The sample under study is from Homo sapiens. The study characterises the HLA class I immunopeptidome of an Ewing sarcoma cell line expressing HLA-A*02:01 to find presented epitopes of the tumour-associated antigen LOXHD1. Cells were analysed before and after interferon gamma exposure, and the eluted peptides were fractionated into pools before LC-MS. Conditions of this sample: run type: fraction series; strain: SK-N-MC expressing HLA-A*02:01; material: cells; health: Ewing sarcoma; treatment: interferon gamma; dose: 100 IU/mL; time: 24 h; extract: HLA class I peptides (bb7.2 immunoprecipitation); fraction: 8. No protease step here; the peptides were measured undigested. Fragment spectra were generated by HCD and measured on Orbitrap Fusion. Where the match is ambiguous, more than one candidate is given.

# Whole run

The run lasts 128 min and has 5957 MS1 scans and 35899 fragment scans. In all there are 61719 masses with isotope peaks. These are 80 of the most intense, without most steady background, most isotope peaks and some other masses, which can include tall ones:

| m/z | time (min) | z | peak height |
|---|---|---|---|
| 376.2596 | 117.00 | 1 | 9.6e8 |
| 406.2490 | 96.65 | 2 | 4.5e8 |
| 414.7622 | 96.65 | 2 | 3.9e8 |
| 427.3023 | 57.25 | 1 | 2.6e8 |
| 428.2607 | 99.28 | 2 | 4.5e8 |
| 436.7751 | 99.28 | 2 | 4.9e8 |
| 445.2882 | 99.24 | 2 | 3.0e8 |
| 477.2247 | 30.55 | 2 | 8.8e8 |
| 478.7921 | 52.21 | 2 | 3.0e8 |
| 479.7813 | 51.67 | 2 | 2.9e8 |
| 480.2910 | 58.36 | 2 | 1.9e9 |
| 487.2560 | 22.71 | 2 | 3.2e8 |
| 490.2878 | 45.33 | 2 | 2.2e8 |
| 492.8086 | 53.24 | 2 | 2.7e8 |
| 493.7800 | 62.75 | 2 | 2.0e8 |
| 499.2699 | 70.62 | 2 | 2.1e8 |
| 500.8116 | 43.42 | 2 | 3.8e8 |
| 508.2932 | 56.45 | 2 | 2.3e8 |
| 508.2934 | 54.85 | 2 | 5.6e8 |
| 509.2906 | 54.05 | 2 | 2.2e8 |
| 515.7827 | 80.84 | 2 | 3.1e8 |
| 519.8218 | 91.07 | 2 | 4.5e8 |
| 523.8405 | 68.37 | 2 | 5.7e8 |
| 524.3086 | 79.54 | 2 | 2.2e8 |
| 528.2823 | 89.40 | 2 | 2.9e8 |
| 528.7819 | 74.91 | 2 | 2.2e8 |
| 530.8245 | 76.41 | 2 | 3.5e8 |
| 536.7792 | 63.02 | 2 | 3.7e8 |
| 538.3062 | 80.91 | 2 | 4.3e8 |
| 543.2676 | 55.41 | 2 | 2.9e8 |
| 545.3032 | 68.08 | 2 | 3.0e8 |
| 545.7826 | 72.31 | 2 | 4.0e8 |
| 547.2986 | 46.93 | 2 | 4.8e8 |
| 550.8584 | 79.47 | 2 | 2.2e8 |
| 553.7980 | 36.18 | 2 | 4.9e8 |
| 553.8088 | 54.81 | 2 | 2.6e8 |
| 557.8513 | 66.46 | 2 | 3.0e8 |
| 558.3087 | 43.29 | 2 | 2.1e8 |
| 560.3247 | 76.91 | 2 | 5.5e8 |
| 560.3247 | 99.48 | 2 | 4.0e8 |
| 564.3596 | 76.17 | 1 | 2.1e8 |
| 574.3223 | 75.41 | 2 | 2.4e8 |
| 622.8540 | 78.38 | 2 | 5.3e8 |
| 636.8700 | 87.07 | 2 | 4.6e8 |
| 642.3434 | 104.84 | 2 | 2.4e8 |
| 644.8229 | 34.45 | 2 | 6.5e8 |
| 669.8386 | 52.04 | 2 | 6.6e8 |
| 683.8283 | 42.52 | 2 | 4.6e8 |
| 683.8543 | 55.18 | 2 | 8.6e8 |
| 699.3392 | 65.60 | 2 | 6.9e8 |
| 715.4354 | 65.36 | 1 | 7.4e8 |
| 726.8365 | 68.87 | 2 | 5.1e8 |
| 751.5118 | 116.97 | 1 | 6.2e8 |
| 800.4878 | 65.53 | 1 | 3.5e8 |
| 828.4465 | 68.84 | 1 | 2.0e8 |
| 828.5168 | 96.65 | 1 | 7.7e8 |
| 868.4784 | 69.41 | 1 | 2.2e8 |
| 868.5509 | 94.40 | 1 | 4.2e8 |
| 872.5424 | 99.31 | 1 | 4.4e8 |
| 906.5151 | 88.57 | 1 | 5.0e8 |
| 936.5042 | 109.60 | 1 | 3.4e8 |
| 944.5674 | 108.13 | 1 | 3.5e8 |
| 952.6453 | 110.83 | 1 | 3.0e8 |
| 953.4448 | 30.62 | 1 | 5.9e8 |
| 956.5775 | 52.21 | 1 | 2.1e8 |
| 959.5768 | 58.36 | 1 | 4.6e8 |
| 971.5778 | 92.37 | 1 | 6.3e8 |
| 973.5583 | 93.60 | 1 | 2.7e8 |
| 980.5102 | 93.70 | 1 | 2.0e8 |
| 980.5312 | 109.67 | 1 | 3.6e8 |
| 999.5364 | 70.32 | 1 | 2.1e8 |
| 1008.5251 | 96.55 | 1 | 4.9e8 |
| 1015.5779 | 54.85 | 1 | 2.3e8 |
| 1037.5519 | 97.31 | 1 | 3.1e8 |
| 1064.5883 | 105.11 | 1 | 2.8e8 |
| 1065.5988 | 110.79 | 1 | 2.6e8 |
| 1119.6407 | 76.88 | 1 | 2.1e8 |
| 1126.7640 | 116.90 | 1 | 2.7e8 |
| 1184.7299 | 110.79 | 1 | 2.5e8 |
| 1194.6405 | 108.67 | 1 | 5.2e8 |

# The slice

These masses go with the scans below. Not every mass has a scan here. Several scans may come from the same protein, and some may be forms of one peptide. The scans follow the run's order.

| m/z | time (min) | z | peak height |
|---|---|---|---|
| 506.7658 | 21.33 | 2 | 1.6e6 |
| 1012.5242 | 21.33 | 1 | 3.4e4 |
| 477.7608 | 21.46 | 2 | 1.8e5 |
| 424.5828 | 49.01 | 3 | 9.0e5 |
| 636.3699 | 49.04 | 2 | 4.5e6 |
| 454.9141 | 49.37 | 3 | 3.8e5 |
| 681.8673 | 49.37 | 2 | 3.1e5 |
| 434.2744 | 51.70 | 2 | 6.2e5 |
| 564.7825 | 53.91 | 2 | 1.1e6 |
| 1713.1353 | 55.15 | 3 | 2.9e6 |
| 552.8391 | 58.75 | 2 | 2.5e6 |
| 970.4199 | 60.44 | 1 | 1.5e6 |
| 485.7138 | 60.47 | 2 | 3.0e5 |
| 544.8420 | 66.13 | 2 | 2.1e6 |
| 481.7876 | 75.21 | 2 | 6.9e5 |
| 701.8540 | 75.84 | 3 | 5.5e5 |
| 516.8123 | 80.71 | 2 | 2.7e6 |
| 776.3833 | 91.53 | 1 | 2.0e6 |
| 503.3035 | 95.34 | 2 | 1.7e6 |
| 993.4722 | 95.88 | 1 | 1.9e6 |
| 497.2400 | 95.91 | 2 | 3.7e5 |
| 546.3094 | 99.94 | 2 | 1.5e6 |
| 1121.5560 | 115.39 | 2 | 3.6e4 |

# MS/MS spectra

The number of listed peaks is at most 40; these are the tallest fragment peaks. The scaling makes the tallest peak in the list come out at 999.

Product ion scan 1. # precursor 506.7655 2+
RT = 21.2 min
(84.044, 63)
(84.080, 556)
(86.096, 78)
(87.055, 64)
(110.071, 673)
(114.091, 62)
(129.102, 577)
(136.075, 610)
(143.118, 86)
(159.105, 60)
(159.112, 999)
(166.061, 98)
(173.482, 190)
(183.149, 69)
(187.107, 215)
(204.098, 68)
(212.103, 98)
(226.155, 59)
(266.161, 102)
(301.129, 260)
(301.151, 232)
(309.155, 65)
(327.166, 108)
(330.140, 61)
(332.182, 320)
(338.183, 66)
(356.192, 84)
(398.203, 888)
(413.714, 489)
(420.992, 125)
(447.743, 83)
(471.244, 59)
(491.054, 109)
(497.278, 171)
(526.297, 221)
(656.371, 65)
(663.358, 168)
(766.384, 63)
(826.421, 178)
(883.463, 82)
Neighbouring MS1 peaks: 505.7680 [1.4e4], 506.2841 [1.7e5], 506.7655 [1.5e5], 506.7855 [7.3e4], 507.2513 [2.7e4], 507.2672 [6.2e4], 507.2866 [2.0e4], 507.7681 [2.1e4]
Fragment matches: y2 +NA (204.098); y3 +P (301.151); y4 +P (398.203); y5 +K (526.297); y6 +H (663.358); y6^2 (332.182); y7 +Y (826.421); y7^2 (413.714); b2 +SV (187.107); a2 (159.112); PN internal (212.103); KP internal (226.155); HK internal (266.161); YH internal (301.129); PPN internal (309.155); imm. K-17 (84.080); imm. N (87.055); imm. H (110.071); imm. Y (136.075)
What it could be:
- SVYHKPPNA (98%)
Source protein: AP-2 complex subunit beta (AP2B1, P63010)

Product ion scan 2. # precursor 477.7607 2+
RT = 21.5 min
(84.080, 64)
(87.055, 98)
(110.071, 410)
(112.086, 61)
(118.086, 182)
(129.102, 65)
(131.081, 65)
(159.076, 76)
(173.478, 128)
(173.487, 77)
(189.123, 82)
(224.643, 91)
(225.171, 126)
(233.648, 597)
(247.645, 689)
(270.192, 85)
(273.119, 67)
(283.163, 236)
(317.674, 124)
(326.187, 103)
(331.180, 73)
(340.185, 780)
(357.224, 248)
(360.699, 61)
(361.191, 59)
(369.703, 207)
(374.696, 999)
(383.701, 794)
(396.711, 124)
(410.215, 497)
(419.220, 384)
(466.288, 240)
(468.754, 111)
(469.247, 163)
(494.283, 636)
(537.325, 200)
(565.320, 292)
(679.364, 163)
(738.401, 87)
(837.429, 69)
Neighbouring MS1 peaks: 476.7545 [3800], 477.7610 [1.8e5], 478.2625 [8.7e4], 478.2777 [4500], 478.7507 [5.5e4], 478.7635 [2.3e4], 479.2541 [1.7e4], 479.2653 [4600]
Fragment matches: y1 +V (118.086); y2 +A (189.123); b2 +RL (270.192); b3 +S (357.224); b4 +H (494.283); b4^2 (247.645); b5 +A (565.320); b5^2 (283.163); b6 +N (679.364); b6^2 (340.185); b7^2 +S (383.701); b8 +A (837.429); b8^2 (419.220); b6-18^2 (331.180); b7-18^2 (374.696); b8-18^2 (410.215); a4 (466.288); a5 (537.325); precursor-18^2 (468.754); precursor-17^2 (469.247); SA-28 internal (131.081); SA internal (159.076); ANS internal (273.119); imm. N (87.055); imm. H (110.071); imm. R-17 (112.086)
What it could be:
- RLSHANSAV (99%)
Source protein: AP-2 complex subunit beta (AP2B1, P63010) (or a close relative)

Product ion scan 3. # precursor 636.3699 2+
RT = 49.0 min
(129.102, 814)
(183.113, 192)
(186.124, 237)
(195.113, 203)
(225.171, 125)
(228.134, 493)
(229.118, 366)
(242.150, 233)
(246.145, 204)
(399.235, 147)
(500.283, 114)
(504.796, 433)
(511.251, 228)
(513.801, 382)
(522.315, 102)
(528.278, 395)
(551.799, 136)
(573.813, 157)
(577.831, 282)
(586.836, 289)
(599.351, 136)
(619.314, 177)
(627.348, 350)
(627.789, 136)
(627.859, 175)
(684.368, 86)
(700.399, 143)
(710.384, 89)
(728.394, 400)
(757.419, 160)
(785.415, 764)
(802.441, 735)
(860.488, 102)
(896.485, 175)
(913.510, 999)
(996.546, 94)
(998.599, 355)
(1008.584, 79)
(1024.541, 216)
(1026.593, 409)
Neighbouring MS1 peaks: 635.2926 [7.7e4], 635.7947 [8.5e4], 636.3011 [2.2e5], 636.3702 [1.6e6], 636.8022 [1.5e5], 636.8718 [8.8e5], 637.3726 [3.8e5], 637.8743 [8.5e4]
Fragment matches: y2 +QV (246.145); b3 +RLE (399.235); b4 +E (528.278); b5 +V (627.348); b6 +T (728.394); b7 +G (785.415); b8 +K (913.510); b9 +L (1026.593); b9^2 (513.801); b10^2 +Q (577.831); y2-18 (228.134); y2-17 (229.118); b4-17 (511.251); b6-18 (710.384); b8-17 (896.485); b9-18 (1008.584); b9-18^2 (504.796); a4 (500.283); a5 (599.351); a6 (700.399); a7 (757.419); a9 (998.599); precursor-17^2 (627.859); GK internal (186.124); LQ internal (242.150)
What it could be:
- RLEEVTGKLQV (99%)
Source protein: Pre-mRNA-processing factor 6 (PRPF6, O94906)

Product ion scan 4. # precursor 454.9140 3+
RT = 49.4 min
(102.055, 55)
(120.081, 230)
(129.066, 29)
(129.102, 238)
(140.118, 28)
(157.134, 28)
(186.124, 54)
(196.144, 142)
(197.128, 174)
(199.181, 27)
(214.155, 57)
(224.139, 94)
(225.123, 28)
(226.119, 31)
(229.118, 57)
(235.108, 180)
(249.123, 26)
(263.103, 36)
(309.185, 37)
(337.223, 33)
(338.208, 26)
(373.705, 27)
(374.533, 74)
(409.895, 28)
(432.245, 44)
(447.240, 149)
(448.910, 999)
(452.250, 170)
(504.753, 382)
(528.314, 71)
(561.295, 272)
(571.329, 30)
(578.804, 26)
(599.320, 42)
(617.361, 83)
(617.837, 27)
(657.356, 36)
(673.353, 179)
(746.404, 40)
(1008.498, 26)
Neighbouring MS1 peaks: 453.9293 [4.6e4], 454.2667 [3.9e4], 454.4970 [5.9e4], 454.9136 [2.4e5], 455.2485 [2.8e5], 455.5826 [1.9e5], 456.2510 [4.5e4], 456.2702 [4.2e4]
Fragment matches: y4 (432.245); y6 +GK (617.361); y6^2 (309.185); y7 +E (746.404); y7^2 (373.705); y8^2 +F (447.240); y9 +D (1008.498); y9^2 (504.753); y10^2 +I (561.295); y10^3 (374.533); y11^2 +L (617.837); b2-18 (224.139); b2-17 (225.123); b3-18 (337.223); b3-17 (338.208); b4-18 (452.250); b5-18 (599.320); b10-18^2 (578.804); a2 (214.155); precursor-18^3 (448.910); GK internal (186.124); ID internal (229.118); DF-28 internal (235.108); DF internal (263.103); imm. E (102.055); imm. F (120.081)
What it could be:
- QLIDFEGKKDVA (99%)
Source protein: Calcium-binding protein 39 (CAB39, Q9Y376)

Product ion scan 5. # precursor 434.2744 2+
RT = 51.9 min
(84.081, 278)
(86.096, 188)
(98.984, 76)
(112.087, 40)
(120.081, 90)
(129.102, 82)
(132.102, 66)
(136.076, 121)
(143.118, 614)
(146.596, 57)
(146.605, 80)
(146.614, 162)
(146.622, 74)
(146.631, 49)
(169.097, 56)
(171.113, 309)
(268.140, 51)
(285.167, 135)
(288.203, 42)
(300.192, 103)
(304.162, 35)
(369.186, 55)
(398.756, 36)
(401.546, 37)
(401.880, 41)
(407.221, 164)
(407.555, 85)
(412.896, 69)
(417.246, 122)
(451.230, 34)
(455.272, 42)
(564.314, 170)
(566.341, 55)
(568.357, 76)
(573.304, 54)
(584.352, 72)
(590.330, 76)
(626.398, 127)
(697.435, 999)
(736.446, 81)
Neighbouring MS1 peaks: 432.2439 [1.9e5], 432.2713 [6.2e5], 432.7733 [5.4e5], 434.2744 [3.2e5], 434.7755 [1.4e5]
Fragment matches: y1 +I (132.102); y3 +PA (300.192); y6 +GRI (626.398); y7 +A (697.435); y8^2 +V (398.756); b2 +AV (171.113); b5 +AGR (455.272); b6 +I (568.357); b8 +PA (736.446); a2 (143.118); PA internal (169.097); AGR internal (285.167); imm. L/I (86.096); imm. R-17 (112.087)
What it could be:
- AVAGRIPAI (99%)
Source protein: TNF receptor-associated factor 2 (TRAF2, Q12933)

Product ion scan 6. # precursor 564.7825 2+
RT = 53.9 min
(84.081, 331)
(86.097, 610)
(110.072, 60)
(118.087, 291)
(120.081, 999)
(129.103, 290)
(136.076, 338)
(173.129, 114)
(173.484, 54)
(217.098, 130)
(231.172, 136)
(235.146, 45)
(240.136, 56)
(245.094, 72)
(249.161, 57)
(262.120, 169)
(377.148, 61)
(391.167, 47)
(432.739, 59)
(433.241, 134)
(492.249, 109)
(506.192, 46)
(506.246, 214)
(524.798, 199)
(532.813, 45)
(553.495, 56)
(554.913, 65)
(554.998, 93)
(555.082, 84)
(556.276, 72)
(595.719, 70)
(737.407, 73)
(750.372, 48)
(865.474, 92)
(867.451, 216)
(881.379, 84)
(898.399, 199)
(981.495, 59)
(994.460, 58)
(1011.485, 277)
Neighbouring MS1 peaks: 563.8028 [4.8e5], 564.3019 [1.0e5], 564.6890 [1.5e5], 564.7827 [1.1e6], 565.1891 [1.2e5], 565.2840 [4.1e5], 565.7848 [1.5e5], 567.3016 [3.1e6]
Fragment matches: y1 +V (118.087); y2 +L (231.172); y7 (867.451); y8 +N (981.495); b2 +FN (262.120); b3 +D (377.148); b4 +E (506.192); b7 +KTY (898.399); b8 +L (1011.485); b8^2 (506.246); b2-17 (245.094); b7-17 (881.379); b8-17 (994.460); precursor-17^2 (556.276); imm. K-17 (84.081); imm. L/I (86.097); imm. F (120.081); imm. Y (136.076)
What it could be:
- FNDEKTYLV (99%)
Source protein: Calcium-binding protein 39 (CAB39, Q9Y376)

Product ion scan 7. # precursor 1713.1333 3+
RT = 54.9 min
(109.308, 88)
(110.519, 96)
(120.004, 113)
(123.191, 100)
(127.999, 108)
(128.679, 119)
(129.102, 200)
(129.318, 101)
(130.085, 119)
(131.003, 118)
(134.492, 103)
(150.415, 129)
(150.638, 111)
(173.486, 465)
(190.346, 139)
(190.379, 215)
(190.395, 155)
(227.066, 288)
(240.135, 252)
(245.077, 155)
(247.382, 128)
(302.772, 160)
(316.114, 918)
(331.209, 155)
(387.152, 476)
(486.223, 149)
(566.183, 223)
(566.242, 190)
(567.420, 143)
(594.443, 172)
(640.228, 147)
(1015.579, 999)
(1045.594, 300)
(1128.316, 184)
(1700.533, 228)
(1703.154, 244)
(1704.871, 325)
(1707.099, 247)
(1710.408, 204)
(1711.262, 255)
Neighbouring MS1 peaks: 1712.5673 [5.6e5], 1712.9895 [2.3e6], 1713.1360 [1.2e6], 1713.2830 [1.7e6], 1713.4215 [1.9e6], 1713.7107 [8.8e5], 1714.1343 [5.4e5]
Fragment matches: no assignments
What it could be: unassigned

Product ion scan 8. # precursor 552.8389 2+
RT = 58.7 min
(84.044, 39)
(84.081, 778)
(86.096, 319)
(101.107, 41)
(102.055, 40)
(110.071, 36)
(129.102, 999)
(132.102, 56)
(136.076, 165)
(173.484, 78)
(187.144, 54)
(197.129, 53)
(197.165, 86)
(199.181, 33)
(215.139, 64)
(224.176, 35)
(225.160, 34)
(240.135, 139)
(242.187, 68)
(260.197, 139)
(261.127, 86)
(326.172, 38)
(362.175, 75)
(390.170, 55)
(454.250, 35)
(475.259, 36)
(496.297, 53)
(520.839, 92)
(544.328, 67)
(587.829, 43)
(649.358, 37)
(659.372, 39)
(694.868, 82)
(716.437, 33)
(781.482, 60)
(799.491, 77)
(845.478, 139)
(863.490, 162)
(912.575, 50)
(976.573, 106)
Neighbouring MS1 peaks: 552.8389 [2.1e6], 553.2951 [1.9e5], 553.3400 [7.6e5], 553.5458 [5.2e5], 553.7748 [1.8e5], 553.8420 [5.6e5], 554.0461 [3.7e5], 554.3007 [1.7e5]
Fragment matches: y1 +L (132.102); y2 +K (260.197); y5 +M[+15.9949]LE (649.358); y7 +TI (863.490); y8 +L (976.573); b2 +KL (242.187); b6 (716.437); b7 +E (845.478); y7-64 (799.491); y8-64 (912.575); b2-18 (224.176); b2-17 (225.160); b7-64 (781.482); a1 (101.107); precursor-64^2 (520.839); precursor-17^2 (544.328); TIM[+15.9949] internal (362.175); M[+15.9949]LE internal (390.170); LTIM[+15.9949] internal (475.259); imm. E-18 (84.044); imm. K-17 (84.081); imm. L/I (86.096); imm. E (102.055)
What it could be:
- KLTIM[+15.9949]LEKL (99%)
Source protein: 3'-5' exoribonuclease 1 (ERI1, Q8IV48)

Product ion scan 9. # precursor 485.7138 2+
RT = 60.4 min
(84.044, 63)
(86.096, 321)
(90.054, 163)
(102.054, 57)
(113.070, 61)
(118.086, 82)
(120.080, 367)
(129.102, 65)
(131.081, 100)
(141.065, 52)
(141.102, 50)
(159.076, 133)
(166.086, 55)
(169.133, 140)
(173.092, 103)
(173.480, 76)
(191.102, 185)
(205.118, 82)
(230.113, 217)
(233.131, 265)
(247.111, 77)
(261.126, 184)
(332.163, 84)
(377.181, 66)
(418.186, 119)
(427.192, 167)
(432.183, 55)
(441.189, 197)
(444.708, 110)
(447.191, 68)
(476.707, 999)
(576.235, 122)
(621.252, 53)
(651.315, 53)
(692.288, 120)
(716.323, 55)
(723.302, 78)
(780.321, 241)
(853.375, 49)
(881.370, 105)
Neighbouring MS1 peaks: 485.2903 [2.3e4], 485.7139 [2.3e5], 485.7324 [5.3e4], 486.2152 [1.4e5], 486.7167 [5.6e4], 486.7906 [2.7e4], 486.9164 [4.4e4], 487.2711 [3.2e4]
Fragment matches: y1 +A (90.054); y2 +T (191.102); b2 +M[+15.9949]L (261.126); b3 +A (332.163); b4 +D (447.191); b5 +E (576.235); b6 +F (723.302); b7 +G (780.321); b8 +T (881.370); y2-18 (173.092); y3-18 (230.113); y4-18 (377.181); y6-18 (621.252); y7-18 (692.288); b7-64 (716.323); a2 (233.131); a8 (853.375); precursor-18^2 (476.707); GT-28 internal (131.081); GT-18 internal (141.065); GT internal (159.076); imm. E-18 (84.044); imm. L/I (86.096); imm. E (102.054); imm. F (120.080)
What it could be:
- M[+15.9949]LADEFGTA (99%)
Source protein: Eukaryotic peptide chain release factor subunit 1 (ETF1, P62495)

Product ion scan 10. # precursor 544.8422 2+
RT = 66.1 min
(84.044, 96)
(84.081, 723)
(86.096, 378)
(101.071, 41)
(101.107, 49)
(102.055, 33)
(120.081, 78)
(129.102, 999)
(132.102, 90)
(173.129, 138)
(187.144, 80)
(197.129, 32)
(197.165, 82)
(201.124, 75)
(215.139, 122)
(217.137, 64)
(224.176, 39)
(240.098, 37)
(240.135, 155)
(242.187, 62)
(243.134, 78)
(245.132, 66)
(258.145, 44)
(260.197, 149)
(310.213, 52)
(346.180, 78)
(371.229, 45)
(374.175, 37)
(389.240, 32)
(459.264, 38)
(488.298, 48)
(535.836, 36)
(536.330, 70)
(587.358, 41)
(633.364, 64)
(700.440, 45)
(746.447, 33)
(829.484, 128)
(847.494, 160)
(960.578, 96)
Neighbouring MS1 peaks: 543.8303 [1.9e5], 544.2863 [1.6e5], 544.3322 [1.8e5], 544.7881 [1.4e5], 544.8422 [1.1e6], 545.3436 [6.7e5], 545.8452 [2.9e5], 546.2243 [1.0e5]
Relative to scan 8, the neutral mass is about 15.99 Da lighter. Shared peaks include scan 8's b2, y1 and y2. Shifted by that mass: scan 8's b6 to 700.440, b7 to 829.484, y5 to 633.364, y7 to 847.494, y8 to 960.578.
Fragment matches: y1 +L (132.102); y2 +K (260.197); y3 +E (389.240); y5 +ML (633.364); y6 +I (746.447); y7 +T (847.494); y8 +L (960.578); b2 +KL (242.187); b5 +TIM (587.358); b6 +L (700.440); b7 +E (829.484); y3-18 (371.229); b2-18 (224.176); a1 (101.107); precursor-18^2 (535.836); precursor-17^2 (536.330); TIM internal (346.180); MLE internal (374.175); LTIM internal (459.264); imm. E-18 (84.044); imm. K-17 (84.081); imm. L/I (86.096); imm. E (102.055)
What it could be:
- KLTIMLEKL (99%)
Source protein: 3'-5' exoribonuclease 1 (ERI1, Q8IV48)

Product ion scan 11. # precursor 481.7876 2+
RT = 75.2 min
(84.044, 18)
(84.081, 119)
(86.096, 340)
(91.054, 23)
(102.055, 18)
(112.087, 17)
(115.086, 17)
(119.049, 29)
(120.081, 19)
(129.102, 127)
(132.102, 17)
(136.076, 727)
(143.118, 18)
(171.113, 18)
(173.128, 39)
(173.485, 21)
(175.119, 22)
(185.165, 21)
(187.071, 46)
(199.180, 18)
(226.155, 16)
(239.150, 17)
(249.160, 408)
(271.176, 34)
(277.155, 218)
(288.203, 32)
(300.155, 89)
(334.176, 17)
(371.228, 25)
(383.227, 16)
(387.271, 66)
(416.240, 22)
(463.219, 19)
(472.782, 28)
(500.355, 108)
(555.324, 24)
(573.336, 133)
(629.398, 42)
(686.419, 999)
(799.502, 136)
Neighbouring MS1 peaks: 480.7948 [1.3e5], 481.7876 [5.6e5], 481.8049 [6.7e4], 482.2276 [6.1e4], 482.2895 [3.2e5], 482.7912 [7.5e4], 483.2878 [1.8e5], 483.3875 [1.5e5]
Fragment matches: y1 +L (132.102); y2 +R (288.203); y3 +V (387.271); y4 +L (500.355); y5 +E (629.398); y6 +G (686.419); y7 +L (799.502); b2 +YL (277.155); b3 +G (334.176); b4 +E (463.219); b7^2 +LVR (416.240); y2-17 (271.176); a2 (249.160); precursor-18^2 (472.782); LG-28 internal (143.118); LG internal (171.113); GE internal (187.071); LGE internal (300.155); imm. E-18 (84.044); imm. L/I (86.096); imm. E (102.055); imm. R-17 (112.087); imm. Y (136.076)
What it could be:
- YLGELVRL (99%)
Source protein: Hexokinase-3 (HK3, P52790) (or a close relative)

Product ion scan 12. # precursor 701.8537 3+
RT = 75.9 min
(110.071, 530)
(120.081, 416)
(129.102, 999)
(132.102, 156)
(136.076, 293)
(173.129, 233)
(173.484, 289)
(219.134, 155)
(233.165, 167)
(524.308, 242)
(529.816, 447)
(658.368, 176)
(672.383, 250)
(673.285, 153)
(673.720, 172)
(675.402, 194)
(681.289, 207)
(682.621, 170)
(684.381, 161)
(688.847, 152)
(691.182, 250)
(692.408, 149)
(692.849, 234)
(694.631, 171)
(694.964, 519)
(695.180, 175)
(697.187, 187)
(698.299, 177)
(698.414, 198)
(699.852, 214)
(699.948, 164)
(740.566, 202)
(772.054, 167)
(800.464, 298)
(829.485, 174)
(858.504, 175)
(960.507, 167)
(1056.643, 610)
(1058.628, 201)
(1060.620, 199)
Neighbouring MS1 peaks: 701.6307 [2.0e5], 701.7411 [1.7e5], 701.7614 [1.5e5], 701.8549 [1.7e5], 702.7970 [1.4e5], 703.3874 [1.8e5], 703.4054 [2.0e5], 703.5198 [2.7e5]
Fragment matches: no assignments
What it could be: not identified

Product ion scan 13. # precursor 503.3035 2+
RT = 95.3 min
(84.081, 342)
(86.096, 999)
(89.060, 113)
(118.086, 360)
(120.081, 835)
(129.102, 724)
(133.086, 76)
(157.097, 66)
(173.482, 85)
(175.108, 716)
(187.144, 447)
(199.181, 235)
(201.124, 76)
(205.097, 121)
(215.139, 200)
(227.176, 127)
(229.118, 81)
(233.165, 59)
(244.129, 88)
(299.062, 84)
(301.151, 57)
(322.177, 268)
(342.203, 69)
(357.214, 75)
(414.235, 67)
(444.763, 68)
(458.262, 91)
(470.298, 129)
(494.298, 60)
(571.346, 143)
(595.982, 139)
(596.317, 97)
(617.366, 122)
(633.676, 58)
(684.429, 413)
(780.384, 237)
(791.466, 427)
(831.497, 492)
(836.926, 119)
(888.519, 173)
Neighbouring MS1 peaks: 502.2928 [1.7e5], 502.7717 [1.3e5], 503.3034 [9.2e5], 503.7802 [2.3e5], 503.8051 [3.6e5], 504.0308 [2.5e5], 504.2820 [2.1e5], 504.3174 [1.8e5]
Fragment matches: y1 +V (118.086); y2 +G (175.108); y3 +F (322.177); y7 (791.466); b2 +TL (215.139); b4 +KD (458.262); b5 +L (571.346); b6 +L (684.429); b7 +F (831.497); b8 +G (888.519); b8^2 (444.763); y2-18 (157.097); a2 (187.144); precursor-18^2 (494.298); LL-28 internal (199.181); DL-28 internal (201.124); FG internal (205.097); LL internal (227.176); DL internal (229.118); KD internal (244.129); DLL internal (342.203); LKD internal (357.214); LKDL internal (470.298); imm. K-17 (84.081); imm. L/I (86.096); imm. F (120.081)
What it could be:
- TLKDLLFGV (99%)
Source protein: Sterol regulatory element-binding protein cleavage-activating protein (SCAP, Q12770)

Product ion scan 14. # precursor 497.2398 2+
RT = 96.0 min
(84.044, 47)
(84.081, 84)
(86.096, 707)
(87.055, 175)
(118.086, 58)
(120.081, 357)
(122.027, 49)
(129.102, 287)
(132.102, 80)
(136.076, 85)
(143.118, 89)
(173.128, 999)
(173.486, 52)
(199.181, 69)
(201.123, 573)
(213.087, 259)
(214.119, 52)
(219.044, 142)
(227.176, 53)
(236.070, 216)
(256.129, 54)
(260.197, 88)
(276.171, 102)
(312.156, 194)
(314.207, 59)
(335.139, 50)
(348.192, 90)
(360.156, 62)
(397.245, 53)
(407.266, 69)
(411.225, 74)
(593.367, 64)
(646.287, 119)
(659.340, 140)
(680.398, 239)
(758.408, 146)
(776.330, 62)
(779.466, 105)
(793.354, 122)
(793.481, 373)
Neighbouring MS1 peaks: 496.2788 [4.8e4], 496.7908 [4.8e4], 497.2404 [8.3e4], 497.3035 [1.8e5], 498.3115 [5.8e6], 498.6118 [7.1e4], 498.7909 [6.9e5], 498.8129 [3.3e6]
Fragment matches: y1 +C (122.027); y2 +N (236.070); y3 +V (335.139); y6 +PDV (646.287); y7 +F (793.354); b2 +SL (201.123); b3 +F (348.192); b6 +PDV (659.340); b7 +V (758.408); y2-17 (219.044); y7-17 (776.330); a2 (173.128); PD internal (213.087); VN internal (214.119); PDV internal (312.156); FPD internal (360.156); PDVV internal (411.225); imm. L/I (86.096); imm. N (87.055); imm. F (120.081)
What it could be:
- SLFPDVVNC (99%)
Source protein: AP-2 complex subunit beta (AP2B1, P63010)

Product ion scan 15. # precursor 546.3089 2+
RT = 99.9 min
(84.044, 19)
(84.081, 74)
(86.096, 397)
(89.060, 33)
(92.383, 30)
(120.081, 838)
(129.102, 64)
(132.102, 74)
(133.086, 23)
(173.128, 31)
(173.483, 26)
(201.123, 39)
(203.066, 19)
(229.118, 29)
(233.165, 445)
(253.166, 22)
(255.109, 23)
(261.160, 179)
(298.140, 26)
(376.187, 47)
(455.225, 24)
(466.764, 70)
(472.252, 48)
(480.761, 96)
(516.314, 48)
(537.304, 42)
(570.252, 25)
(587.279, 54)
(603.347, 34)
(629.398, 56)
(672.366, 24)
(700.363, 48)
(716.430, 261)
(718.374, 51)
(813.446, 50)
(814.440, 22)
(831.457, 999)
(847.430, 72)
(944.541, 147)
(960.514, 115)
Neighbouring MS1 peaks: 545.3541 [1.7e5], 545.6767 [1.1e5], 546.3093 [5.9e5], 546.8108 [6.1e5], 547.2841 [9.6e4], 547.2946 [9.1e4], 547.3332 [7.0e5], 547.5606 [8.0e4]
Fragment matches: y1 +I (132.102); y4 +RDL (516.314); y5 +L (629.398); y6 +S (716.430); y7 +D (831.457); y8 +L (944.541); b2 +FL (261.160); b3 +D (376.187); b7 (847.430); b8 +L (960.514); b8^2 (480.761); y7-18 (813.446); b8-17^2 (472.252); a2 (233.165); precursor-18^2 (537.304); SL-28 internal (173.128); SL internal (201.123); DS internal (203.066); LD internal (229.118); imm. L/I (86.096); imm. F (120.081)
What it could be:
- FLDSLRDLI (99%)
Source protein: AP-2 complex subunit beta (AP2B1, P63010)

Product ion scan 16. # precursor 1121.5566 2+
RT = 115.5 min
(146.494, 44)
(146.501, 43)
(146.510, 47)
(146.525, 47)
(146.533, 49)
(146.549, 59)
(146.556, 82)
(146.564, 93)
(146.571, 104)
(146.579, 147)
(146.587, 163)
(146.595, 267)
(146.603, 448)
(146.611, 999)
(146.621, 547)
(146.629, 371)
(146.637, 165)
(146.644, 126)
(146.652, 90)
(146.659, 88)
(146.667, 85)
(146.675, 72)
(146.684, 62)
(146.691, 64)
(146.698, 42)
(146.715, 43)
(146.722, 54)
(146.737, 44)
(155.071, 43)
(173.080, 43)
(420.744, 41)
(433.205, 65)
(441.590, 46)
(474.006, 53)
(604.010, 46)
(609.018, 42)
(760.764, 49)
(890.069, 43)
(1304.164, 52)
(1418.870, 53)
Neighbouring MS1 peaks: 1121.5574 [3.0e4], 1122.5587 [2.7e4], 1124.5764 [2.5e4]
Fragment matches: no assignments
What it could be: not identified

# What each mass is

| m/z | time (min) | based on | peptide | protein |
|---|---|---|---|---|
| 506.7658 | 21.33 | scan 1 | SVYHKPPNA | AP2B1 |
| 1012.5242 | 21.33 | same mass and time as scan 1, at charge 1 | SVYHKPPNA | AP2B1 |
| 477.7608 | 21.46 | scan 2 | RLSHANSAV | AP2B1 (or a close relative) |
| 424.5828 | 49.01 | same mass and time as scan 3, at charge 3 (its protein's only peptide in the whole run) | RLEEVTGKLQV | PRPF6 (rests on one peptide) |
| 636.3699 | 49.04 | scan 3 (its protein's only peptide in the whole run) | RLEEVTGKLQV | PRPF6 (rests on one peptide) |
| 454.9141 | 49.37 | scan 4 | QLIDFEGKKDVA | CAB39 |
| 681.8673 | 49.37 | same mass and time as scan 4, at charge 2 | QLIDFEGKKDVA | CAB39 |
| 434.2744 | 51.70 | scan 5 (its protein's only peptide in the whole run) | AVAGRIPAI | TRAF2 (rests on one peptide) |
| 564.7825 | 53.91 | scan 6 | FNDEKTYLV | CAB39 |
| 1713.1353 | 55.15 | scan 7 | unknown | - |
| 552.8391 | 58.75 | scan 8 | KLTIM[+15.9949]LEKL | ERI1 |
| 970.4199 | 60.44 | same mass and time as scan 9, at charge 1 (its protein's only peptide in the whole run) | M[+15.9949]LADEFGTA | ETF1 (rests on one peptide) |
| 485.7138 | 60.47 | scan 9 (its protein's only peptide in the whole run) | M[+15.9949]LADEFGTA | ETF1 (rests on one peptide) |
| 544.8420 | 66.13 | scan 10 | KLTIMLEKL | ERI1 |
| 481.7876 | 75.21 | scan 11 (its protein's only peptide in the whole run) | YLGELVRL | HK3 (or a close relative) (rests on one peptide) |
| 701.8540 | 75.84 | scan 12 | unknown | - |
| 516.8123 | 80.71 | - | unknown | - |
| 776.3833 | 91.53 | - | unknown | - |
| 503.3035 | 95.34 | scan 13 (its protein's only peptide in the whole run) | TLKDLLFGV | SCAP (rests on one peptide) |
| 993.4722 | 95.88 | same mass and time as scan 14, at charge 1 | SLFPDVVNC | AP2B1 |
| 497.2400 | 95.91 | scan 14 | SLFPDVVNC | AP2B1 |
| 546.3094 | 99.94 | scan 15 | FLDSLRDLI | AP2B1 |
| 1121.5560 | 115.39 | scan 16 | unknown | - |

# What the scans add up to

- Scans 1, 2, 14 and 15: 4 peptides of AP-2 complex subunit beta (AP2B1, P63010). These scans cover residues 49-57, 161-169, 247-255 and 572-580 of its 937 residues. 1 of the peptides could also come from a close relative.
- Scans 4 and 6: 2 peptides of Calcium-binding protein 39 (CAB39, Q9Y376). These scans cover residues 88-99 and 319-327 of its 341 residues.